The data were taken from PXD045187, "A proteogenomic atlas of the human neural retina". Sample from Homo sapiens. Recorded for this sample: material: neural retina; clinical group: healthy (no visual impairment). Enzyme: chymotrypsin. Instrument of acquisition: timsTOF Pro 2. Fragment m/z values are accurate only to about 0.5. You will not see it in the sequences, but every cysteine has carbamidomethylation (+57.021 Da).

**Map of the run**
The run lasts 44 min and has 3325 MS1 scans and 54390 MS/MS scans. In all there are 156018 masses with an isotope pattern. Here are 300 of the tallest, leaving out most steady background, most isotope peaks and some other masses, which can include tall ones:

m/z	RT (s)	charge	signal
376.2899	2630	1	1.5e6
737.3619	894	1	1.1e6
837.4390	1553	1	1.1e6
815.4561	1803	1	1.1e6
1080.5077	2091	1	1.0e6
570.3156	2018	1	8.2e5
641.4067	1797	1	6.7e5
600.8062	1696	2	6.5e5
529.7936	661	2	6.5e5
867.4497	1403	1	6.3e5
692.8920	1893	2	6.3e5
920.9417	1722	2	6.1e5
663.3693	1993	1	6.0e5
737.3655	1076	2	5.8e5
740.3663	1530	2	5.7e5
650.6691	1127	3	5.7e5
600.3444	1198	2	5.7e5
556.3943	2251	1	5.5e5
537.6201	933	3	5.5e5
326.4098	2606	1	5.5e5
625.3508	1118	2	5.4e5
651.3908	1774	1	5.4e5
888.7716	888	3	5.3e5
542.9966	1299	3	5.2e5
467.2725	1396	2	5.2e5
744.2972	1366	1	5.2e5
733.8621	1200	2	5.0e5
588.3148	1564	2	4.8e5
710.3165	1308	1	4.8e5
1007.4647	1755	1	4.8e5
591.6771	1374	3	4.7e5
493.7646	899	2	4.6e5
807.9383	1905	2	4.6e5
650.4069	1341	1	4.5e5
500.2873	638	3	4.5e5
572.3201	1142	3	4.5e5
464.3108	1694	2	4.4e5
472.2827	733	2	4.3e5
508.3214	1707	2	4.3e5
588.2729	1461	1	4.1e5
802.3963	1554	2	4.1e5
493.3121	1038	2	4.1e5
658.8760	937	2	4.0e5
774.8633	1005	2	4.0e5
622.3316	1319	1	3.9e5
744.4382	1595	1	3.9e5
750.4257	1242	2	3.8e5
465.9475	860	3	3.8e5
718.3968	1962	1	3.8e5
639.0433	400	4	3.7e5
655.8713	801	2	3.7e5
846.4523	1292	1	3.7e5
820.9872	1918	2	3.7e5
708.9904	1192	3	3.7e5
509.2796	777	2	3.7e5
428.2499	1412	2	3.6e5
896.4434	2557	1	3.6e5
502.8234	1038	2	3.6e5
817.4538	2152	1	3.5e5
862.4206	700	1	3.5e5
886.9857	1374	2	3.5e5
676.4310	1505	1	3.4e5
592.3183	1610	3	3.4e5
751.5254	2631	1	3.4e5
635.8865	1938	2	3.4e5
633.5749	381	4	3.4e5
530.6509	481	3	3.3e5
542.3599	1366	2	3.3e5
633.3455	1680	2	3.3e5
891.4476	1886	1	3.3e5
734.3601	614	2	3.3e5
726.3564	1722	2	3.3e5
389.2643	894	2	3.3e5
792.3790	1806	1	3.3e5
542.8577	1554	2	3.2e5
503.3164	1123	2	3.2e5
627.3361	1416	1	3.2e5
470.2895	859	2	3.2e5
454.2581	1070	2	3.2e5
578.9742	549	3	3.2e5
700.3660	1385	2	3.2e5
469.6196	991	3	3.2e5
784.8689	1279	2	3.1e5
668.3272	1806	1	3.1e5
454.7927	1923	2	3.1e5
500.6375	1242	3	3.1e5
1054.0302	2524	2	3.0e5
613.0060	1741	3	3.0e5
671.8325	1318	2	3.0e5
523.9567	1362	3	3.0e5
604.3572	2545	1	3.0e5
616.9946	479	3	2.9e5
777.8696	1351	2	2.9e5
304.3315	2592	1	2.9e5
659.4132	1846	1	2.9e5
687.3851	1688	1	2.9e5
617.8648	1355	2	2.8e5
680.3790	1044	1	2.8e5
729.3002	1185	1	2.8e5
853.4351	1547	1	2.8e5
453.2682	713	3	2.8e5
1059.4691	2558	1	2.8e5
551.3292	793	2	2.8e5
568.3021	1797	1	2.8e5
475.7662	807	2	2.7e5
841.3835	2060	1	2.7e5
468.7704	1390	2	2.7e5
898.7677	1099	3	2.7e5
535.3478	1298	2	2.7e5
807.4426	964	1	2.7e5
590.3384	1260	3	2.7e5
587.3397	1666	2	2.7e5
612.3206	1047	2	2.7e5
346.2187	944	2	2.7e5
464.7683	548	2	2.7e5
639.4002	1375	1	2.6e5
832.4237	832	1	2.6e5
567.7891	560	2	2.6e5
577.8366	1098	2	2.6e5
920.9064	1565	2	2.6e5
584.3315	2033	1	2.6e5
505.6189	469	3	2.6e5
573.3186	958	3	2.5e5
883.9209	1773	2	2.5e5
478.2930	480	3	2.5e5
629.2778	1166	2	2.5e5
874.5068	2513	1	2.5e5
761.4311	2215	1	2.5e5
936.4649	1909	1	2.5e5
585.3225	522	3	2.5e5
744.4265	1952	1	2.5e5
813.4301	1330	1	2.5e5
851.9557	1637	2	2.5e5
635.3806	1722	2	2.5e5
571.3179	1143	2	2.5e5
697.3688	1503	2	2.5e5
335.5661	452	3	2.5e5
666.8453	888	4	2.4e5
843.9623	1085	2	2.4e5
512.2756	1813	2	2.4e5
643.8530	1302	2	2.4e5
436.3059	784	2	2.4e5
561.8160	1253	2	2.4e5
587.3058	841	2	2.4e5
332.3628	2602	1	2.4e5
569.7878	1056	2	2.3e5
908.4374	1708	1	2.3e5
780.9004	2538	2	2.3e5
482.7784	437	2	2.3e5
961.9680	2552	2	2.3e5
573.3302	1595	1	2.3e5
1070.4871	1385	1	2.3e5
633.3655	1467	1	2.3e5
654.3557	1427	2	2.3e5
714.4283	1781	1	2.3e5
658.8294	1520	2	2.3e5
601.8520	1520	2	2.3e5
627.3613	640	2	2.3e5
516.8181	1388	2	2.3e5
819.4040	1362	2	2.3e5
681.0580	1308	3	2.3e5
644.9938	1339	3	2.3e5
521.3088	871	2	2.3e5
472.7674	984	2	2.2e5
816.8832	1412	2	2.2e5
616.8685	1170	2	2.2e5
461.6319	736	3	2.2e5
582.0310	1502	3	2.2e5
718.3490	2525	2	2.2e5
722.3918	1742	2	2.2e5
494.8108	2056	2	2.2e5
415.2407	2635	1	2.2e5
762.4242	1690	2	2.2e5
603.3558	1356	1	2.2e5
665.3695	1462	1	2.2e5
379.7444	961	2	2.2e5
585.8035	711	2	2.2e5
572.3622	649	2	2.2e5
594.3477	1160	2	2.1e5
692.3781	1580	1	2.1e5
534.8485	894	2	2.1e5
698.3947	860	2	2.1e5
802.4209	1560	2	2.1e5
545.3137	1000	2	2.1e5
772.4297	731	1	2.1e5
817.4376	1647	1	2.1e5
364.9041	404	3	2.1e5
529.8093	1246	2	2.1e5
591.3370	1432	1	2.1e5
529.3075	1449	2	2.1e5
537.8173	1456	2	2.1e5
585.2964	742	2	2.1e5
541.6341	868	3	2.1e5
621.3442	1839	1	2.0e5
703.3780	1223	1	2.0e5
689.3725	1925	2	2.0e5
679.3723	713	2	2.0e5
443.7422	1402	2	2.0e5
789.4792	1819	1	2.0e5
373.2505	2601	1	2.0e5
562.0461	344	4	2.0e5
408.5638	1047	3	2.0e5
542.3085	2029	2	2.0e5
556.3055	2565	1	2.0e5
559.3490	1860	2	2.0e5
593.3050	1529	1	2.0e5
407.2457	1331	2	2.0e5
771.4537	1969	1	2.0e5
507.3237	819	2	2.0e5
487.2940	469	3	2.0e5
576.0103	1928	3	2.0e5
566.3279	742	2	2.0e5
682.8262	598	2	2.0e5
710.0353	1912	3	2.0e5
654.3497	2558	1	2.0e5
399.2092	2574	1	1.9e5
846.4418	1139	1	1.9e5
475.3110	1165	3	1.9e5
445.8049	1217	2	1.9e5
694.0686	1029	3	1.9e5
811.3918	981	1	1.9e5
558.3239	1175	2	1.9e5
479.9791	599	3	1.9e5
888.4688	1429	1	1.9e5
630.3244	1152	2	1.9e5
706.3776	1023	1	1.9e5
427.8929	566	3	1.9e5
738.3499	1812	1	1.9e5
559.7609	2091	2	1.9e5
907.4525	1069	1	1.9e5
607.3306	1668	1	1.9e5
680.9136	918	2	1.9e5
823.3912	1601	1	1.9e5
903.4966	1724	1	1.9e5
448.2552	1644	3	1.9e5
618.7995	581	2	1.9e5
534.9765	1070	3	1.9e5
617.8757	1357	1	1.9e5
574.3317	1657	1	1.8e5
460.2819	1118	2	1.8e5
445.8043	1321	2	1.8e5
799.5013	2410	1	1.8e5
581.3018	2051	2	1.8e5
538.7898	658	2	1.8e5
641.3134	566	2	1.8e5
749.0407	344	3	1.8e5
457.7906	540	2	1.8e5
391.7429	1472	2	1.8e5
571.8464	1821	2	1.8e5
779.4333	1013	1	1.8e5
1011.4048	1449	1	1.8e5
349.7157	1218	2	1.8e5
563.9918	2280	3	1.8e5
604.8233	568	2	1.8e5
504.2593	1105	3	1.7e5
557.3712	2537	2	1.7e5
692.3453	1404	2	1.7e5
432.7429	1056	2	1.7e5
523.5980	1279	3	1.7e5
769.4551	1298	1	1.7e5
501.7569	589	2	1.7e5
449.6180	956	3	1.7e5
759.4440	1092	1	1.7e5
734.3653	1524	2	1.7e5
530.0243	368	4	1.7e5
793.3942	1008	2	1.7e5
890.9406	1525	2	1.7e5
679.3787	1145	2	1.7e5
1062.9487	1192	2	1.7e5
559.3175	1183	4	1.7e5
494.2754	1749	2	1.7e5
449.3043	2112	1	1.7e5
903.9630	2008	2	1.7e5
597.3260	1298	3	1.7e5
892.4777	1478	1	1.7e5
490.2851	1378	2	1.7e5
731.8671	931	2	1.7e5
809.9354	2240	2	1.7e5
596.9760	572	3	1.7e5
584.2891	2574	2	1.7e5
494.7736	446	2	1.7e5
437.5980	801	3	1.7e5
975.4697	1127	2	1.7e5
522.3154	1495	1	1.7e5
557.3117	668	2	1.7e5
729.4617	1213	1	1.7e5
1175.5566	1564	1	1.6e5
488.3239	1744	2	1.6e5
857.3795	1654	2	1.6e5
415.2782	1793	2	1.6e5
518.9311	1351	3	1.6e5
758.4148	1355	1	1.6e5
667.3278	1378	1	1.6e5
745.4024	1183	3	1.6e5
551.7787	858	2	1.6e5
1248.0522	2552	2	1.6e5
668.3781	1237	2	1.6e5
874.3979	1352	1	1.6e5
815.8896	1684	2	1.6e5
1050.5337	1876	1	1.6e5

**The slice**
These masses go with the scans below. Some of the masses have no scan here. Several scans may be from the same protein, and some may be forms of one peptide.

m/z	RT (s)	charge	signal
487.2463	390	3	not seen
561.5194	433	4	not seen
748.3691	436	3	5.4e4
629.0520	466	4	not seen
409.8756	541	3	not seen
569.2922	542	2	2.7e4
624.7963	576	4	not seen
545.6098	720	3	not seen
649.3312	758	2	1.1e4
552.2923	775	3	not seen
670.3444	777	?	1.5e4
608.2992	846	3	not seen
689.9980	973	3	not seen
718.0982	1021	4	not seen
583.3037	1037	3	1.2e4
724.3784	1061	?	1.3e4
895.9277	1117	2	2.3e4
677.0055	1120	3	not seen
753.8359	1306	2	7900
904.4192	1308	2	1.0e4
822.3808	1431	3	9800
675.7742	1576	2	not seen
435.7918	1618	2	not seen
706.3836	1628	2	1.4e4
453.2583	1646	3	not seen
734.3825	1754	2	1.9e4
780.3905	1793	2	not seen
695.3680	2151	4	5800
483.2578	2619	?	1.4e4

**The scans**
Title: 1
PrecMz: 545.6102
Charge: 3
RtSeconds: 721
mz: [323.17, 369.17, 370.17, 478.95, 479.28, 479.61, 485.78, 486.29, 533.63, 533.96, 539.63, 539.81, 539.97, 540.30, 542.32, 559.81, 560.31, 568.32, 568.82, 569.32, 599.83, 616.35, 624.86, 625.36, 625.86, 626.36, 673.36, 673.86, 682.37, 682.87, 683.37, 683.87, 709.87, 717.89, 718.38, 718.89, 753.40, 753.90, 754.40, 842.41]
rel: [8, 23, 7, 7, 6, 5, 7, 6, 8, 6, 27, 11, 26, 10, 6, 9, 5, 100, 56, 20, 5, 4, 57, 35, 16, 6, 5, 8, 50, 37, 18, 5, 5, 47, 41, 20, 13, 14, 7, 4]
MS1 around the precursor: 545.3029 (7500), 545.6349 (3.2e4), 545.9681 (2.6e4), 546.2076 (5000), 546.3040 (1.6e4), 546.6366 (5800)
Identified fragments: 568.32 y9^2 | 624.86 y10^2 | 682.37 y11^2 | 717.89 y12^2 | 753.40 y13^2 | 369.17 b4-H2O | 370.17 b4-H2O+i
First choice: EAADLGNEERKQKF
Assignment confidence: 90%
Alternatives: none
From: Small acidic protein (SMAP, O00193)

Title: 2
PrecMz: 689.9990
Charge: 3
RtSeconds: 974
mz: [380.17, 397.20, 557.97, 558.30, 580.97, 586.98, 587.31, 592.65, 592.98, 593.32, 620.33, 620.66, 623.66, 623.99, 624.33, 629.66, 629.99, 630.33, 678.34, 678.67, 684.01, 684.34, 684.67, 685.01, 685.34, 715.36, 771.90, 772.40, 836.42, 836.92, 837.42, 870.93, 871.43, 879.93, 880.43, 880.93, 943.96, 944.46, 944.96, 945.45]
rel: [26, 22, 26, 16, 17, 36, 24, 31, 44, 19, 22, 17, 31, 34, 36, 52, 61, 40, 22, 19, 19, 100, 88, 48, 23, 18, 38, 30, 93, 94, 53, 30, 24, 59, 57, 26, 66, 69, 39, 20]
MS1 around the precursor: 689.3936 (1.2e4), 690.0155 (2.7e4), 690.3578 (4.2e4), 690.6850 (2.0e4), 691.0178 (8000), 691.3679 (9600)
Identified fragments: 397.20 y3 | 715.36 b12^2 | 771.90 b13^2 | 836.42 b14^2 | 557.97 b14^3 | 879.93 b15^2 | 587.31 b15^3 | 943.96 b16^2 | 380.17 y3-NH3 | 684.34 p-H2O^3
First choice: RTGEEDKKINEELESQY
Assignment confidence: 90%
Alternatives: none
From: Small acidic protein (SMAP, O00193)

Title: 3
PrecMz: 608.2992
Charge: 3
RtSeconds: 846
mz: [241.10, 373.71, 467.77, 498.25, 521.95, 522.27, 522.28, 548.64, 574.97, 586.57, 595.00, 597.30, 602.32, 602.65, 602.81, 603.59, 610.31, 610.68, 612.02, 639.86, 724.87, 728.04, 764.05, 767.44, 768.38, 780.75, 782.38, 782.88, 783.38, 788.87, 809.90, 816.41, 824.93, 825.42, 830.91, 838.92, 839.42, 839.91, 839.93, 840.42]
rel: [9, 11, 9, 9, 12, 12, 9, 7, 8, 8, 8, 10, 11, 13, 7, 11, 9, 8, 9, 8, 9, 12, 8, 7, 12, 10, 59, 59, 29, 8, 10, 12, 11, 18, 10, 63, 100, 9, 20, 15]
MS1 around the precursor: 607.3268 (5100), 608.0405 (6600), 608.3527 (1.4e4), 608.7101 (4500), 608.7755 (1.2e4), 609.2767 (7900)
Identified fragments: no assignments
First choice: unknown

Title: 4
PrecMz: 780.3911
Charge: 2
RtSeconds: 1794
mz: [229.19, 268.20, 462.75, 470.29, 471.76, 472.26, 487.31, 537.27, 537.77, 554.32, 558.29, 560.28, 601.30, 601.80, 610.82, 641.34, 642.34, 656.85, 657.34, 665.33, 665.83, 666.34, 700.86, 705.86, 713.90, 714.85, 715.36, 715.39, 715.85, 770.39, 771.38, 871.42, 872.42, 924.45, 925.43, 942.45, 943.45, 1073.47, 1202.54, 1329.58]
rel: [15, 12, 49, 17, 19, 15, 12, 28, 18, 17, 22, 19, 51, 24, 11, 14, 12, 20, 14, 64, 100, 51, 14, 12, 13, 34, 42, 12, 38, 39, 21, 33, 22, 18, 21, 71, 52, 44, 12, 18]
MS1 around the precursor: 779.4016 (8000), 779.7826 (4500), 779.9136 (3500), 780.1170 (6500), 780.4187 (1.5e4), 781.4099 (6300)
Identified fragments: 487.31 y4 | 268.20 b3 | 554.32 b6 | 641.34 b7 | 770.39 b8 | 871.42 b9 | 942.45 b10 | 1073.47 b11 | 1329.58 b13 | 470.29 y4-NH3 | 601.30 y5-NH3 | 537.27 b6-NH3 | 924.45 b10-H2O | 925.43 b10-NH3 | 872.42 b9+i | 943.45 b10+i
First choice: PVAATNSETAMQQVL
Assignment confidence: 99%
Alternatives: none
From: MAGUK p55 subfamily member 2 (MPP2, Q14168)

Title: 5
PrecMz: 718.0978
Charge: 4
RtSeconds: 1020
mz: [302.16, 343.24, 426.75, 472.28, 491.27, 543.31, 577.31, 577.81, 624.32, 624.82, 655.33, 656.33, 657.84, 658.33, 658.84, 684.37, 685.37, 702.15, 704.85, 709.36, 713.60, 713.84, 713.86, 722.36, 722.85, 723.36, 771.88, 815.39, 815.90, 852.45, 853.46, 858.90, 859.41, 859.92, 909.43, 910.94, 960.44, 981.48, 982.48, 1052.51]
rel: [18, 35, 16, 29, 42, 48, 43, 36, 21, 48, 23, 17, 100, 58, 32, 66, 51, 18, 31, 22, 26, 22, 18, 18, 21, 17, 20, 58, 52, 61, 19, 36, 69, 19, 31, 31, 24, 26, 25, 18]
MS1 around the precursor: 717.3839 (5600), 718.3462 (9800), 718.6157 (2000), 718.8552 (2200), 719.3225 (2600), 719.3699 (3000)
Identified fragments: 343.24 y3 | 472.28 y4 | 543.31 y5 | 960.44 y10 | 657.84 y13^2 | 722.36 y14^2 | 771.88 y15^2 | 815.39 y16^2 | 858.90 y17^2 | 909.43 y18^2 | 684.37 b6 | 852.45 b8 | 426.75 b8^2 | 981.48 b9 | 491.27 b9^2 | 1052.51 b10 | 577.31 b11^2 | 704.85 b20^3 or b14-H2O^2 | 853.46 b8+i
First choice: KPSEELPAEATSSVEPEKDSGSAAEAPR
Assignment confidence: 99%
Alternatives: none
From: SR-related and CTD-associated factor 4 (SCAF4, O95104)

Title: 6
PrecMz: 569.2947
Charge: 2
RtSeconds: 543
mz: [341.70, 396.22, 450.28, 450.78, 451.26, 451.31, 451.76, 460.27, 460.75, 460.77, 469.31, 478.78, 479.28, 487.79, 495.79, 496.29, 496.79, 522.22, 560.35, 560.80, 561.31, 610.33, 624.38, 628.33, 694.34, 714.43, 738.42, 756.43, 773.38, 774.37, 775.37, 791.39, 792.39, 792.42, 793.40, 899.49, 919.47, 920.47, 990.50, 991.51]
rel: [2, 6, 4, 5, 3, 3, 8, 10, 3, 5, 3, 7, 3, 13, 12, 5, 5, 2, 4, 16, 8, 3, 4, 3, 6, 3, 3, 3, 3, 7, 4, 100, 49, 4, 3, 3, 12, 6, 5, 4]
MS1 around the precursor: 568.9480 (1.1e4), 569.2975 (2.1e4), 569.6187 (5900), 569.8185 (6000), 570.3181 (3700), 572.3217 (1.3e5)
Identified fragments: 694.34 y6 | 791.39 y7 | 396.22 y7^2 | 919.47 y8 | 460.27 y8^2 | 990.50 y9 | 495.79 y9^2 | 714.43 b6 | 899.49 b8 | 773.38 y7-H2O | 774.37 y7-NH3 | 775.37 y7-NH3+i | 792.39 y7+i | 920.47 y8+i | 991.51 y9+i
First choice: FAKPRNQGGY
Assignment confidence: 99%
Alternatives: none
From: Heterogeneous nuclear ribonucleoprotein A1 (HNRNPA1, P09651) (or a close relative)

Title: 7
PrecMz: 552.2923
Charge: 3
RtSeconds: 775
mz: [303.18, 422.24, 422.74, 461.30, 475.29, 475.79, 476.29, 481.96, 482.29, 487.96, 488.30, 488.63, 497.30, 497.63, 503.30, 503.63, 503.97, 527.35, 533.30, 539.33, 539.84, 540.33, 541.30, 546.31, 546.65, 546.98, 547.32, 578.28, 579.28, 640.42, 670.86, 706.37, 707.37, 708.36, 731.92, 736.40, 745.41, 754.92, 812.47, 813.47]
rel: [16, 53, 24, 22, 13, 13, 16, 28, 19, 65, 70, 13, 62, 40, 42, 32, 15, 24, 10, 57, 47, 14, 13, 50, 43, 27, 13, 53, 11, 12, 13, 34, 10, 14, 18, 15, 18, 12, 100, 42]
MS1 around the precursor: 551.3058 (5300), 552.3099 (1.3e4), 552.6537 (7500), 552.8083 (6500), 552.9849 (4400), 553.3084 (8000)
Identified fragments: 303.18 y2 | 578.28 y5 | 706.37 y6 | 422.24 y7^2 | 670.86 y12^2 | 527.35 b5 | 640.42 b6 | 812.47 b8 | 475.29 b9^2 | 539.33 b10^2 | 745.41 b14^2 | 497.30 b14^3 | 736.40 b14-H2O^2 | 546.31 p-H2O^3 | 579.28 y5+i | 707.37 y6+i | 813.47 b8+i
First choice: TGRLVIGDHKSTSHF
Assignment confidence: 99%
Alternatives: none
From: Small acidic protein (SMAP, O00193)

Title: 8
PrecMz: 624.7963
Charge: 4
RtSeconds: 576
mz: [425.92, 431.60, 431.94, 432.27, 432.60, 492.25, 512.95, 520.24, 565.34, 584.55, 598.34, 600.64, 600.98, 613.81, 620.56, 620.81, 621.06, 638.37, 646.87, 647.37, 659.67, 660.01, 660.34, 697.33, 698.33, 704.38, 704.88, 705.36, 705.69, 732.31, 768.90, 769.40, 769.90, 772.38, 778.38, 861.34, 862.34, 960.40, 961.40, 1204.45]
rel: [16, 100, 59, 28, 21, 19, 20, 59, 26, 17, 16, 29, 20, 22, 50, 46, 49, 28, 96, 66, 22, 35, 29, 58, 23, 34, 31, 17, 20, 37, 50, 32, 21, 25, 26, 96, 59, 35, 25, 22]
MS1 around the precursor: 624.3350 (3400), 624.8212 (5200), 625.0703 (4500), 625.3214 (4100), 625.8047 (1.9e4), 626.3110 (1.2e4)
Identified fragments: 697.33 y6 | 598.34 y10^2 | 646.87 y11^2 | 431.94 y11^3 | 704.38 y12^2 | 768.90 y13^2 | 512.95 y13^3 | 660.01 y17^3 | 520.24 b5 | 732.31 b7 | 861.34 b8 | 960.40 b9 | 1204.45 b11 | 600.64 b16^3 | 565.34 y5-NH3 | 492.25 a5 | 772.38 b14^2 or y20^3 | 620.56 p-H2O^4 | 698.33 y6+i | 862.34 b8+i | 961.40 b9+i
First choice: [Gln->pyro-Glu]-QAAEHPDEVEDPKNKKDAKSNY
Assignment confidence: 90%
Alternatives: none
From: Small acidic protein (SMAP, O00193)

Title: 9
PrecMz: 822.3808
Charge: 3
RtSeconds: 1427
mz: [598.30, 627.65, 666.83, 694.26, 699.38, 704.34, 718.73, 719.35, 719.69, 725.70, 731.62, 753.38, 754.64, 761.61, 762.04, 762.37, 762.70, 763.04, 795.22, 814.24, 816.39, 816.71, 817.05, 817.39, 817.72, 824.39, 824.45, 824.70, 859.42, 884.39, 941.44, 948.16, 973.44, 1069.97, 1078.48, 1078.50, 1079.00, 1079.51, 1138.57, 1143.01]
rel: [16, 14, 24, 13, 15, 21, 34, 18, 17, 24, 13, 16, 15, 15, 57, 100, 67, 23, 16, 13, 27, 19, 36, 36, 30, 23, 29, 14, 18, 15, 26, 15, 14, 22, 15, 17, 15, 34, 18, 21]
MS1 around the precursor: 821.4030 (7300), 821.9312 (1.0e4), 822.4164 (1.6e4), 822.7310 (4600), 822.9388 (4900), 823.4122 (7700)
Identified fragments: 704.34 y10^2 | 884.39 y13^2 | 941.44 y14^2 | 699.38 b7 | 598.30 b11^2 | 666.83 b12^2 | 1078.50 b18^2 | 1143.01 b19^2 | 762.37 b19^3 | 816.39 p-H2O^3
First choice: VGGIKEDTEEHHLRDYFEQY
Assignment confidence: 90%
Alternatives: none
From: Heterogeneous nuclear ribonucleoprotein A1 (HNRNPA1, P09651) (or a close relative)

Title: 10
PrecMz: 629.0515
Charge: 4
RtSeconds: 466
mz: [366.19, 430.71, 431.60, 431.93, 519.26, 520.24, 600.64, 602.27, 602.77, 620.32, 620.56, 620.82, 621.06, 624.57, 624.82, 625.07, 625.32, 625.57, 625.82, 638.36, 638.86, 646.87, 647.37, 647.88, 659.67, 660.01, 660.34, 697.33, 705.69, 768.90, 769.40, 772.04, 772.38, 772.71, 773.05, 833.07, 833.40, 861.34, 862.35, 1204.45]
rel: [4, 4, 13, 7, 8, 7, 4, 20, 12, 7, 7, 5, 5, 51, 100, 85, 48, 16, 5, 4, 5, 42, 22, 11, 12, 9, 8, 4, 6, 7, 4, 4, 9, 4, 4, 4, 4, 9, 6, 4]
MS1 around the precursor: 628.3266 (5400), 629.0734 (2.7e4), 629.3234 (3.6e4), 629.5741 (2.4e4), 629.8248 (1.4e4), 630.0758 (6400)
Against scan 8, the neutral mass is about 17.02 Da heavier. Recurring here: that scan's y6, y11^2, y11^3 and y13^2.
Identified fragments: 697.33 y6 | 646.87 y11^2 | 431.60 y11^3 | 768.90 y13^2 | 660.01 b12^2 | 519.26 b5-H2O | 861.34 b8-NH3 | 1204.45 b11-NH3 | 602.27 b11-H2O^2 | 624.82 p-H2O^4
First choice: QAAEHPDEVEDPKNKKDAKSNY
Assignment confidence: 90%
Alternatives: none
From: Small acidic protein (SMAP, O00193)

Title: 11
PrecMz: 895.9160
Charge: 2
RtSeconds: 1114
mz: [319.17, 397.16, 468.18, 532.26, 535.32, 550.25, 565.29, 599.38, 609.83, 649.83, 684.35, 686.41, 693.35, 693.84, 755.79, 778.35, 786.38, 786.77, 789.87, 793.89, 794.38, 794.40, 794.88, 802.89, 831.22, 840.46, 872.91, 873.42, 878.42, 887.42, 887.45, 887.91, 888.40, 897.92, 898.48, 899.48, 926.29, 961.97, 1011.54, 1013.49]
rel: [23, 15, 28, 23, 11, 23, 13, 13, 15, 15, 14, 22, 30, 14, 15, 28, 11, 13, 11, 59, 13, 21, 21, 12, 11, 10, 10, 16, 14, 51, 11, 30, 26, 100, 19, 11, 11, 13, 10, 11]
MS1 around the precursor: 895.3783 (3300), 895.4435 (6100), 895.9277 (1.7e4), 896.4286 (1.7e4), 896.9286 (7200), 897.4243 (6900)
Identified fragments: 319.17 y2 | 550.25 y5 | 778.35 y7 | 599.38 b6 | 686.41 b7 | 898.48 b9 | 1013.49 b10 | 693.35 b14^2 | 793.89 b16^2 | 532.26 y5-H2O | 899.48 b9+i
First choice: GVKRSASPDDDLGSSNW
Assignment confidence: 99%
Alternatives: none
From: Small acidic protein (SMAP, O00193)

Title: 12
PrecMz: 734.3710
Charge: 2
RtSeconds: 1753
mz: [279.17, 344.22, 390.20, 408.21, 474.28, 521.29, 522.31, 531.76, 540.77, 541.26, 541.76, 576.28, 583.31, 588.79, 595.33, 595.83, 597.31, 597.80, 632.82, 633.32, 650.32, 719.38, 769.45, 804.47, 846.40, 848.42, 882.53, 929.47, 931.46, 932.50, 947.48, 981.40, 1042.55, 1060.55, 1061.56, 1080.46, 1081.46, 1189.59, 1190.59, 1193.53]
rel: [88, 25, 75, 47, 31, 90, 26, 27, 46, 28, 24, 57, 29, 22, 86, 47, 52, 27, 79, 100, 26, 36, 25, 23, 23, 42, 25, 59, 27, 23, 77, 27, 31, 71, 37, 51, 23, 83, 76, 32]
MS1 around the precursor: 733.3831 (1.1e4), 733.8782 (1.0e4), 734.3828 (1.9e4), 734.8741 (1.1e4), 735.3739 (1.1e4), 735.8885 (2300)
Identified fragments: 279.17 y2 | 408.21 y3 | 521.29 y4 | 719.38 b6 | 848.42 b7 | 947.48 b8 | 474.28 b8^2 | 1060.55 b9 | 1189.59 b10 | 595.33 b10^2 | 929.47 b8-H2O | 1042.55 b9-H2O | 522.31 y4+i | 1061.56 b9+i | 1190.59 b10+i
First choice: EQYGKIEVIEIM[Oxidation]
Assignment confidence: 90%
Alternatives: none
From: Heterogeneous nuclear ribonucleoprotein A1 (HNRNPA1, P09651) (or a close relative)

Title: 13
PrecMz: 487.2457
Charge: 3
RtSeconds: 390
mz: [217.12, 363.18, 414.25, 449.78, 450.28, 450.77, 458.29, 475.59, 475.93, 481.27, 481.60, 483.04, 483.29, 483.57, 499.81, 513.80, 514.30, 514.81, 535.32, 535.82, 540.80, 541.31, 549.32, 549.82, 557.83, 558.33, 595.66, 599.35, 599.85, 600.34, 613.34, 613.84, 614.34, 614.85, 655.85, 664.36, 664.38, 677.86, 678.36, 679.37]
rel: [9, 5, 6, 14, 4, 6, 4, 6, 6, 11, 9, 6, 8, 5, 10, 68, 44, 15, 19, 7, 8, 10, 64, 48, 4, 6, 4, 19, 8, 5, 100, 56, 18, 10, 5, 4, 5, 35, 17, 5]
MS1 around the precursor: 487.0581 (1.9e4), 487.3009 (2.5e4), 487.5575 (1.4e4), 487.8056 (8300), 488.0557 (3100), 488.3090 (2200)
Identified fragments: 363.18 y3 | 599.35 b5 | 449.78 b8^2 | 513.80 b9^2 | 549.32 b10^2 | 613.34 b11^2 | 677.86 b12^2 | 217.12 y2-H2O | 481.27 p-H2O^3
First choice: RRTGQEVAQAQES
Assignment confidence: 99%
Alternatives: none
From: Protein FAM107B (FAM107B, Q9H098)

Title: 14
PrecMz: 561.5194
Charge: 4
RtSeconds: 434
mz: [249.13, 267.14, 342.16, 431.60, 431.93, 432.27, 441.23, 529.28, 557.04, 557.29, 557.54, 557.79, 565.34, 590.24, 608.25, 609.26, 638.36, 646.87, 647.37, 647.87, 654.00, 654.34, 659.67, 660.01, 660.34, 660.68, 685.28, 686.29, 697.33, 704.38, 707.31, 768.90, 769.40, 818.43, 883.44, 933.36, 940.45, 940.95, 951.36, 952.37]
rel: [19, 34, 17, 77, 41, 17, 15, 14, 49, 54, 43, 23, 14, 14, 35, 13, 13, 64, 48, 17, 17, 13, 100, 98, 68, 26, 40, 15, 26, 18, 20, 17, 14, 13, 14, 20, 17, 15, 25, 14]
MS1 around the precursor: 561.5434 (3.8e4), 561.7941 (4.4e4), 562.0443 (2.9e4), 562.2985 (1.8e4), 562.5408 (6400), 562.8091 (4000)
Compared with scan 10, the neutral mass is about 270.13 Da lighter. Recurring here: that scan's y6, y11^2, y11^3 and y13^2.
Identified fragments: 697.33 y6 | 646.87 y11^2 | 431.60 y11^3 | 704.38 y12^2 | 768.90 y13^2 | 883.44 y15^2 | 940.45 y16^2 | 659.67 y17^3 | 267.14 b2 | 608.25 b5 | 707.31 b6 | 951.36 b8 | 565.34 y5-NH3 | 249.13 b2-H2O | 590.24 b5-H2O | 933.36 b8-H2O | 818.43 y14^2 or b7-H2O | 557.29 p-H2O^4 | 609.26 b5+i | 952.37 b8+i
First choice: EHPDEVEDPKNKKDAKSNY
Assignment confidence: 90%
Alternatives: none
From: Small acidic protein (SMAP, O00193)

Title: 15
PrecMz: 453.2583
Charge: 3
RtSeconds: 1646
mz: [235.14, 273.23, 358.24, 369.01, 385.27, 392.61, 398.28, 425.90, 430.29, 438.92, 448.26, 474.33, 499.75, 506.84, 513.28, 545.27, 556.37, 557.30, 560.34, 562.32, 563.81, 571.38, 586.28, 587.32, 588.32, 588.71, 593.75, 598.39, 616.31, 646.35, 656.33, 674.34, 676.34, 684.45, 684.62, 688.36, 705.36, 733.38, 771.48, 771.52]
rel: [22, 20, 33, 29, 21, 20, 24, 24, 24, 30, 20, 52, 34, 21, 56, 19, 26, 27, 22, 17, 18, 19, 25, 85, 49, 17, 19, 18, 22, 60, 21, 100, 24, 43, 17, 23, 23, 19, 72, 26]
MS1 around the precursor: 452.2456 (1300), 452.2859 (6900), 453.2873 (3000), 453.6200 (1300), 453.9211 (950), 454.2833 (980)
Identified fragments: 474.33 y4 | 684.45 y6 | 771.48 y7 | 674.34 b6 | 358.24 y3-NH3 | 656.33 b6-H2O | 430.29 a4 | 587.32 b5 or y5
First choice: RGIMESPIVRSL
Assignment confidence: 90%
Alternatives: none
From: MAGUK p55 subfamily member 2 (MPP2, Q14168)

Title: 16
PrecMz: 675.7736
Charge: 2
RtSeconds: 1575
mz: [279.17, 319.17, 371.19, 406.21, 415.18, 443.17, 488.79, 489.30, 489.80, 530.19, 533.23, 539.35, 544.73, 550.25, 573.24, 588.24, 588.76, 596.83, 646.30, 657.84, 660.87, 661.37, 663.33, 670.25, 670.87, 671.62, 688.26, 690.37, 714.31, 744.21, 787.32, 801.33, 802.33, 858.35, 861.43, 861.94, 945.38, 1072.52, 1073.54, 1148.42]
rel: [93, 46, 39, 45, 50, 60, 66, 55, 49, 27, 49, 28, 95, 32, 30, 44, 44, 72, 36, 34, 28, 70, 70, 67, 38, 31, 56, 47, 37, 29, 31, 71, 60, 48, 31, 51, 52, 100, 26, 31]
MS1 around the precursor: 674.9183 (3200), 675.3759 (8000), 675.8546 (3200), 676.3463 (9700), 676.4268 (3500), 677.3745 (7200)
Against scan 11, the neutral mass is about 440.28 Da lighter. Recurring here: scan 11's y2 and y5. Moved by the same mass: that scan's b10 to 573.24 (b6 here).
Identified fragments: 319.17 y2 | 406.21 y3 | 550.25 y5 | 663.33 y6 | 573.24 b6 | 688.26 b7 | 801.33 b8 | 858.35 b9 | 945.38 b10 | 670.25 b7-H2O
First choice: SASPDDDLGSSNW
Assignment confidence: 99%
Alternatives: none
From: Small acidic protein (SMAP, O00193)

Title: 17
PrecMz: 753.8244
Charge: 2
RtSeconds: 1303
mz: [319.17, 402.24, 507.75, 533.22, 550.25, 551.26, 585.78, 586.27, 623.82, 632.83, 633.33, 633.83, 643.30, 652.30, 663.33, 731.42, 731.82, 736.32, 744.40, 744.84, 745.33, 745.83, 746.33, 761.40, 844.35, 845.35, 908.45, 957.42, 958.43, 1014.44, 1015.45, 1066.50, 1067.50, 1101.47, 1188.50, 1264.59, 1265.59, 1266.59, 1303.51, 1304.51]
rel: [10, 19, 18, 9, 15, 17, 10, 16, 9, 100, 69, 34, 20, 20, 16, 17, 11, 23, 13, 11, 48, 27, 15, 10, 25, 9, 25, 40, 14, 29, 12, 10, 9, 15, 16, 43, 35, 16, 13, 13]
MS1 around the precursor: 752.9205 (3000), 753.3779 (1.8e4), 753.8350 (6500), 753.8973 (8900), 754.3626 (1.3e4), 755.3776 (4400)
Relative to scan 16, this peptide measures about 156.10 Da heavier. Recurring here: that scan's y2, y5 and y6. Moved by the same mass: that scan's b7 to 844.35 (b8 here), b8 to 957.42 (b9 here), b9 to 1014.44 (b10 here), b10 to 1101.47 (b11 here).
Identified fragments: 319.17 y2 | 550.25 y5 | 663.33 y6 | 402.24 b4 | 844.35 b8 | 957.42 b9 | 1014.44 b10 | 507.75 b10^2 | 1101.47 b11 | 551.26 b11^2 | 1188.50 b12 | 533.22 y5-NH3 | 761.40 y7-NH3 | 586.27 a6 | 744.84 p-H2O^2 | 845.35 b8+i | 958.43 b9+i | 1015.45 b10+i
First choice: RSASPDDDLGSSNW
Assignment confidence: 90%
Alternatives: none
From: Small acidic protein (SMAP, O00193)

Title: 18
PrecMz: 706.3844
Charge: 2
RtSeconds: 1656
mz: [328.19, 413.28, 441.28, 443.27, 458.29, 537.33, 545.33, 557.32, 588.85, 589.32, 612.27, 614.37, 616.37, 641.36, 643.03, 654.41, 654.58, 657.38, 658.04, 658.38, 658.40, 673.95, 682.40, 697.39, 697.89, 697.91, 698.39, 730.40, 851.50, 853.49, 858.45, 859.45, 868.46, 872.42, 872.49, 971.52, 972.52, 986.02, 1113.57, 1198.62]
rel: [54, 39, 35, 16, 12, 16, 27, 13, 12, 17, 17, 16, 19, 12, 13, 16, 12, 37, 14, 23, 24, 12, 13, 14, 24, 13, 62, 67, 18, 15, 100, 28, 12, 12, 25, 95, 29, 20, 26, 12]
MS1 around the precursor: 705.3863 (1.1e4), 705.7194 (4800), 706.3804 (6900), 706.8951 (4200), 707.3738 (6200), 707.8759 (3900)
Identified fragments: 545.33 y4 | 616.37 y5 | 730.40 y6 | 858.45 y7 | 971.52 y8 | 1198.62 y10 | 328.19 b3 | 441.28 b4 | 682.40 b6 | 537.33 b5-NH3 | 413.28 a4 | 654.41 a6 | 697.39 p-H2O^2 | 859.45 y7+i | 972.52 y8+i
First choice: VNNILQNAQERL
Assignment confidence: 99%
Alternatives: none
From: SNARE-associated protein Snapin (SNAPIN, O95295)

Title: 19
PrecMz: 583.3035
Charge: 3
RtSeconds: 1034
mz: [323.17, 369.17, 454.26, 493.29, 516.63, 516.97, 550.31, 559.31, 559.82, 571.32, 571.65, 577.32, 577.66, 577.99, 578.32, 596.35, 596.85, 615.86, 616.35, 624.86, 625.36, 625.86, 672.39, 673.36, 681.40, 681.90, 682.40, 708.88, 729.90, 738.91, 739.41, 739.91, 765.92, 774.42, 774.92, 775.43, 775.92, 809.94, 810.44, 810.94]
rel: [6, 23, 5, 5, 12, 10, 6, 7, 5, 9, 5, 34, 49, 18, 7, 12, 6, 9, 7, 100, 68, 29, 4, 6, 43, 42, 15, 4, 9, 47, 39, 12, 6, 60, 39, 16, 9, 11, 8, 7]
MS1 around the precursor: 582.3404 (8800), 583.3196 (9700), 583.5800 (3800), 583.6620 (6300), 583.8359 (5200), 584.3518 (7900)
Against scan 1, the neutral mass is about 113.08 Da heavier. Shifted by that mass, divided by the ion's charge: scan 1's y9^2 to 624.86 (y10^2 here), y10^2 to 681.40 (y11^2 here), y11^2 to 738.91 (y12^2 here), y12^2 to 774.42 (y13^2 here), y13^2 to 809.94 (y14^2 here).
Identified fragments: 596.35 y9^2 | 624.86 y10^2 | 681.40 y11^2 | 738.91 y12^2 | 774.42 y13^2 | 516.63 y13^3 | 809.94 y14^2 | 615.86 y10-H2O^2 | 672.39 y11-H2O^2 | 729.90 y12-H2O^2 | 369.17 b4-H2O | 577.66 p-H2O^3
First choice: EAADLGNEERKQKFL
Assignment confidence: 90%
Alternatives: none
From: Small acidic protein (SMAP, O00193)

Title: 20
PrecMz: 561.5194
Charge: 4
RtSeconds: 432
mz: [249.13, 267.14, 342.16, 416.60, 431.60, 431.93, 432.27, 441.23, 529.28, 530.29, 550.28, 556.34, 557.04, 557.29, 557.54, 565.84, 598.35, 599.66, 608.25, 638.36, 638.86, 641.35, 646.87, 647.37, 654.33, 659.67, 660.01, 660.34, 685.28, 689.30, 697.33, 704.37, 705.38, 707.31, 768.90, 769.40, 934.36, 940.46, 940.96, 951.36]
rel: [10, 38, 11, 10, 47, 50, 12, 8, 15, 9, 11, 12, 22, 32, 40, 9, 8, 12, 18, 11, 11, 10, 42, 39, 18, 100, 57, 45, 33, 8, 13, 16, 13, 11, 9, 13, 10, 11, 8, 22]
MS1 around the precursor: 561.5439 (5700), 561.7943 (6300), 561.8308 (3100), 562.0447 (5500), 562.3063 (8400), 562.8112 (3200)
The same precursor as scan 14 and at about the same time. Recurring here: that scan's b8, y6, y11^2, y11^3, y12^2, y13^2, y16^2 and y17^3.
Identified fragments: 697.33 y6 | 598.35 y10^2 | 646.87 y11^2 | 431.93 y11^3 | 704.37 y12^2 | 768.90 y13^2 | 940.46 y16^2 | 659.67 y17^3 | 267.14 b2 | 608.25 b5 | 707.31 b6 | 951.36 b8 | 249.13 b2-H2O | 689.30 b6-H2O | 557.29 p-H2O^4
First choice: EHPDEVEDPKNKKDAKSNY
Assignment confidence: 99%
Alternatives: none
From: Small acidic protein (SMAP, O00193)

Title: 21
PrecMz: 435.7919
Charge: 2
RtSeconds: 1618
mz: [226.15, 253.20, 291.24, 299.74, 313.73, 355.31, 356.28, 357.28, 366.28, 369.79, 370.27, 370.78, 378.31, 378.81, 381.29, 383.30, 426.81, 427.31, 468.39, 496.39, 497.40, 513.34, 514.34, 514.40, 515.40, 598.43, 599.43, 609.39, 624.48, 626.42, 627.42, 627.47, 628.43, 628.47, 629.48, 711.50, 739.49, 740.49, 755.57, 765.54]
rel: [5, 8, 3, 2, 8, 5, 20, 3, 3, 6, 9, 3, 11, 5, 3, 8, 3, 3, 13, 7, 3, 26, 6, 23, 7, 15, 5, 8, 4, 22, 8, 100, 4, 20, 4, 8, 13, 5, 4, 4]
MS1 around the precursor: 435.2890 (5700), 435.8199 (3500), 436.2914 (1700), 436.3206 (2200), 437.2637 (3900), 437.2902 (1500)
Identified fragments: 514.40 y4 | 627.47 y5 | 755.57 y6 | 378.31 y6^2 | 513.34 b4 | 626.42 b5 | 739.49 b6 | 370.27 b6^2 | 226.15 b2-H2O | 609.39 b5-NH3 | 598.43 a5 | 711.50 a6 | 426.81 p-H2O^2 | 515.40 y4+i | 628.43 y5+i | 740.49 b6+i
First choice: DKIRIIL
Assignment confidence: 95%
Alternatives: none
From: Syntaxin-binding protein 1 (STXBP1, P61764) (or a close relative)

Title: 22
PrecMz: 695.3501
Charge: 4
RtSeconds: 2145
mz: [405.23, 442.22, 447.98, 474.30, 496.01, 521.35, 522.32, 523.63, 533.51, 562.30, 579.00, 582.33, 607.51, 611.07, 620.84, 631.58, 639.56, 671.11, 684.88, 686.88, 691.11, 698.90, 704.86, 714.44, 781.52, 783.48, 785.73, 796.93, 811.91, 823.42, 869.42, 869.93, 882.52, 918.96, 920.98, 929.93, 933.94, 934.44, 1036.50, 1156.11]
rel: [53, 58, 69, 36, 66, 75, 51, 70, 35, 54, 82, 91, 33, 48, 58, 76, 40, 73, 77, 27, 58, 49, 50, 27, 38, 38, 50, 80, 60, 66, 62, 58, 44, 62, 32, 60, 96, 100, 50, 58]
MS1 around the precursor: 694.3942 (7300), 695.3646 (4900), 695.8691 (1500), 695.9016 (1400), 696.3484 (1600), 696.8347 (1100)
Identified fragments: 442.22 y3 | 579.00 y4 | 704.86 y11^2 | 811.91 y13^2 | 869.42 y14^2 | 933.94 y15^2 | 521.35 b9^2 | 1036.50 b18^2 or y8
First choice: TPIIKDIMEDTIEDKLDTKHYPY
Assignment confidence: 99%
Alternatives: none
From: Syntaxin-binding protein 1 (STXBP1, P61764)

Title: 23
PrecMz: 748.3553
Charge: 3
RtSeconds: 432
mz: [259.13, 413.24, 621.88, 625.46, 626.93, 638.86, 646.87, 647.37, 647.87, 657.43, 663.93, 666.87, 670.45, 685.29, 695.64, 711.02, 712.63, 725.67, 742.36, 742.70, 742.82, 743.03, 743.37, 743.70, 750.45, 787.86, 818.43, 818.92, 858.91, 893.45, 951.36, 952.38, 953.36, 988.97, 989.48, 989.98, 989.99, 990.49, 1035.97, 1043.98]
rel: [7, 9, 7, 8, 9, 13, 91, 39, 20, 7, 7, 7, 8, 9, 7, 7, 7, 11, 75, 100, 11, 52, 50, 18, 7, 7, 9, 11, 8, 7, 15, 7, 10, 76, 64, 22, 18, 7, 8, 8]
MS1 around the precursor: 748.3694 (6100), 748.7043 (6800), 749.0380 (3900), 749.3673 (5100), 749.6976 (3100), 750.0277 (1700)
Identified fragments: 413.24 y7^2 | 953.36 y8 | 646.87 y11^2 | 988.97 y17^2 | 951.36 b8 | 818.43 y14^2 or b7-H2O | 742.70 p-H2O^3 | 952.38 b8+i
First choice: EHPDEVEDPKNKKDAKSNY
Assignment confidence: 90%
Alternatives: none
From: Small acidic protein (SMAP, O00193)

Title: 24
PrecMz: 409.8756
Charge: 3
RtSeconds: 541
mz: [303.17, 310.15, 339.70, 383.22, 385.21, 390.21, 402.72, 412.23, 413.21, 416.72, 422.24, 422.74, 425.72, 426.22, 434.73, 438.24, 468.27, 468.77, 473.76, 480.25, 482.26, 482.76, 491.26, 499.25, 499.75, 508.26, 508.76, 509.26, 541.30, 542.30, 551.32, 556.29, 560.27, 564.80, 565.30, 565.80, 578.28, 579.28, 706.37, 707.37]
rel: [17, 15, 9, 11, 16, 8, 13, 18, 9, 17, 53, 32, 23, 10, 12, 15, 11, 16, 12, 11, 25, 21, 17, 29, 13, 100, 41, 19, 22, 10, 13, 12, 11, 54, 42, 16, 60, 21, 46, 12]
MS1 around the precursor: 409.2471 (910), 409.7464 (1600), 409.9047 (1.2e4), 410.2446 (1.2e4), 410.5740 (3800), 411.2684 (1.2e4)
Compared with scan 7, this peptide measures about 427.25 Da lighter. The peaks in common include scan 7's y2, y5, y6 and y7^2. Moved by the same mass: that scan's b8 to 385.21 (b4 here).
Identified fragments: 303.17 y2 | 390.21 y3 | 491.26 y4 | 578.28 y5 | 706.37 y6 | 422.24 y7^2 | 508.26 y9^2 | 564.80 y10^2 | 385.21 b4 | 579.28 y5+i | 707.37 y6+i
First choice: VIGDHKSTSHF
Assignment confidence: 99%
Alternatives: none
From: Small acidic protein (SMAP, O00193)

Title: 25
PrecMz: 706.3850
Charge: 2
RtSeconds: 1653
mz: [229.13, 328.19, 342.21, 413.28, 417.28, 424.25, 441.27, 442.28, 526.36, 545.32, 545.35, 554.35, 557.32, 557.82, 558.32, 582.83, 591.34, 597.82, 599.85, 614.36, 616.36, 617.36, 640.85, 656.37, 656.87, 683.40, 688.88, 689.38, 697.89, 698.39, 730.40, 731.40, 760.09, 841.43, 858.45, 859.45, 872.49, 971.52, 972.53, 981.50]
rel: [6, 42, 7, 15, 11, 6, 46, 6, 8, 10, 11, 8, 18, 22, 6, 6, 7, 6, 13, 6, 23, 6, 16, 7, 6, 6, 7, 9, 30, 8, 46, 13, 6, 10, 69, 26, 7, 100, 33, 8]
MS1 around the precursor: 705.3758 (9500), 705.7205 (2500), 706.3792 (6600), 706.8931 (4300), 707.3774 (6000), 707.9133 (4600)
Same precursor as scan 18 and at about the same time. The peaks in common include scan 18's b3, b4, y4, y5, y6, y7 and y8.
Identified fragments: 417.28 y3 | 545.35 y4 | 616.36 y5 | 730.40 y6 | 858.45 y7 | 971.52 y8 | 599.85 y10^2 | 656.87 y11^2 | 328.19 b3 | 441.27 b4 | 554.35 b5 | 640.85 b11^2 | 841.43 y7-NH3 | 424.25 b4-NH3 | 413.28 a4 | 526.36 a5 | 442.28 b4+i | 617.36 y5+i | 731.40 y6+i | 859.45 y7+i | 972.53 y8+i
First choice: VNNILQNAQERL
Assignment confidence: 99%
Alternatives: none
From: SNARE-associated protein Snapin (SNAPIN, O95295)

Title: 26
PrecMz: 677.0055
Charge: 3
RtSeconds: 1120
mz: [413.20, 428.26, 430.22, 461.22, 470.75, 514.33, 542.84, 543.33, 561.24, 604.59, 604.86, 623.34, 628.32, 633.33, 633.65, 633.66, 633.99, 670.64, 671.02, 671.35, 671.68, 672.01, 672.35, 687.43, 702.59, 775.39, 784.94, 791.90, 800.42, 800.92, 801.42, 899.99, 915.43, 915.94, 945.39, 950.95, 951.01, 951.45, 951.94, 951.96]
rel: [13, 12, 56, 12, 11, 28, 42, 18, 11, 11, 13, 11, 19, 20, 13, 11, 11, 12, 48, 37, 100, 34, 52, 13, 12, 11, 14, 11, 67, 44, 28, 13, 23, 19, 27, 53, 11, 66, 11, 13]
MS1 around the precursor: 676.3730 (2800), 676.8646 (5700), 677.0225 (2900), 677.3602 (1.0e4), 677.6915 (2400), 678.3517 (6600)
Identified fragments: 687.43 y6 | 514.33 y9^2 | 542.84 y10^2 | 800.42 y15^2 | 915.43 y17^2 | 951.45 y18^2 | 430.22 b4 | 628.32 b6 | 945.39 b9 | 413.20 b4-NH3 | 671.02 p-H2O^3
First choice: KADDPTMGEGPDKARSQLL
Assignment confidence: 90%
Alternatives: none
From: Syntaxin-binding protein 1 (STXBP1, P61764)

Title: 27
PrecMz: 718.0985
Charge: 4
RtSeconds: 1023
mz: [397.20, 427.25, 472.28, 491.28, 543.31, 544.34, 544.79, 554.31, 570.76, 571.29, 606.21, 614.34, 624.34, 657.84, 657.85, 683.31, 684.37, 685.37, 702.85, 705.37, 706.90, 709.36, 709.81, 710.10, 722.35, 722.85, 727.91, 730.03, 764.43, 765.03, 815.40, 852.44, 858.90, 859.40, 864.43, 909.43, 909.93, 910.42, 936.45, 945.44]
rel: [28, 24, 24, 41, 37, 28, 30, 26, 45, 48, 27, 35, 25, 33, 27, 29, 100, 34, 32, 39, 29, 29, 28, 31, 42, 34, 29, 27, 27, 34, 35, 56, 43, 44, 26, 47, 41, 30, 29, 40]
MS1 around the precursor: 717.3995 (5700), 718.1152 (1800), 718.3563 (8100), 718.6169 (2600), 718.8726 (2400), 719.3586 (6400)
Same precursor as scan 5 and at about the same time. Shared peaks include that scan's b9^2, y4, y5, y13^2, y14^2, y16^2, y17^2 and y18^2.
Identified fragments: 472.28 y4 | 543.31 y5 | 614.34 y6 | 544.79 y11^2 | 657.84 y13^2 | 722.35 y14^2 | 815.40 y16^2 | 859.40 y17^2 | 909.43 y18^2 | 945.44 y19^2 | 571.29 b5 | 684.37 b6 | 852.44 b8 | 491.28 b9^2 | 683.31 y7-H2O | 554.31 b5-NH3 | 764.43 b7-NH3 | 685.37 b6+i
First choice: KPSEELPAEATSSVEPEKDSGSAAEAPR
Assignment confidence: 90%
Alternatives: none
From: SR-related and CTD-associated factor 4 (SCAF4, O95104)

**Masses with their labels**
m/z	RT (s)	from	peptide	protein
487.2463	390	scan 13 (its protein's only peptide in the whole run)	RRTGQEVAQAQES	FAM107B (rests on one peptide)
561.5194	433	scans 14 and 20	EHPDEVEDPKNKKDAKSNY	SMAP
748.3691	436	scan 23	EHPDEVEDPKNKKDAKSNY	SMAP
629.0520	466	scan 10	QAAEHPDEVEDPKNKKDAKSNY	SMAP
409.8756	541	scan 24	VIGDHKSTSHF	SMAP
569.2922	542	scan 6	FAKPRNQGGY	HNRNPA1 (or a close relative)
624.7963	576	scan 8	[Gln->pyro-Glu]-QAAEHPDEVEDPKNKKDAKSNY	SMAP
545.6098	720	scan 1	EAADLGNEERKQKF	SMAP
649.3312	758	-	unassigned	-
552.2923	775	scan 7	TGRLVIGDHKSTSHF	SMAP
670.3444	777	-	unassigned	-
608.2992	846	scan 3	unassigned	-
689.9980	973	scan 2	RTGEEDKKINEELESQY	SMAP
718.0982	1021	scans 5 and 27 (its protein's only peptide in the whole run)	KPSEELPAEATSSVEPEKDSGSAAEAPR	SCAF4 (rests on one peptide)
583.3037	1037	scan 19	EAADLGNEERKQKFL	SMAP
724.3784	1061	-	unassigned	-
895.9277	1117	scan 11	GVKRSASPDDDLGSSNW	SMAP
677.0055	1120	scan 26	KADDPTMGEGPDKARSQLL	STXBP1
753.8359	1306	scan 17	RSASPDDDLGSSNW	SMAP
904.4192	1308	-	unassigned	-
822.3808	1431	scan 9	VGGIKEDTEEHHLRDYFEQY	HNRNPA1 (or a close relative)
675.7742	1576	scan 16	SASPDDDLGSSNW	SMAP
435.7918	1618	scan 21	DKIRIIL	STXBP1 (or a close relative)
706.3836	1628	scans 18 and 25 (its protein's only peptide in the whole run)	VNNILQNAQERL	SNAPIN (rests on one peptide)
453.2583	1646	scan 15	RGIMESPIVRSL	MPP2
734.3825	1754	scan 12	EQYGKIEVIEIM[Oxidation]	HNRNPA1 (or a close relative)
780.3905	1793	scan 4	PVAATNSETAMQQVL	MPP2
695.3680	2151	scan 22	TPIIKDIMEDTIEDKLDTKHYPY	STXBP1
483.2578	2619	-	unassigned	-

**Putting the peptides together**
- Scans 1, 2, 7, 8, 10, 11, 14, 16, 17, 19, 20, 23 and 24: 10 peptides of Small acidic protein (SMAP, O00193). These scans cover residues 11-42, 53-84 and 152-173 of its 183 residues.
- Scans 4 and 15: 2 peptides of MAGUK p55 subfamily member 2 (MPP2, Q14168). These scans cover residues 2-16 and 37-48 of its 576 residues.
- Scans 6, 9 and 12: 3 peptides of Heterogeneous nuclear ribonucleoprotein A1 (HNRNPA1, P09651). These scans cover residues 109-137 and 348-357 of its 372 residues. Each could also come from a close relative.
- Scans 21, 22 and 26: 3 peptides of Syntaxin-binding protein 1 (STXBP1, P61764). These scans cover residues 213-231, 403-409 and 479-501 of its 594 residues. 1 of the peptides could also come from a close relative.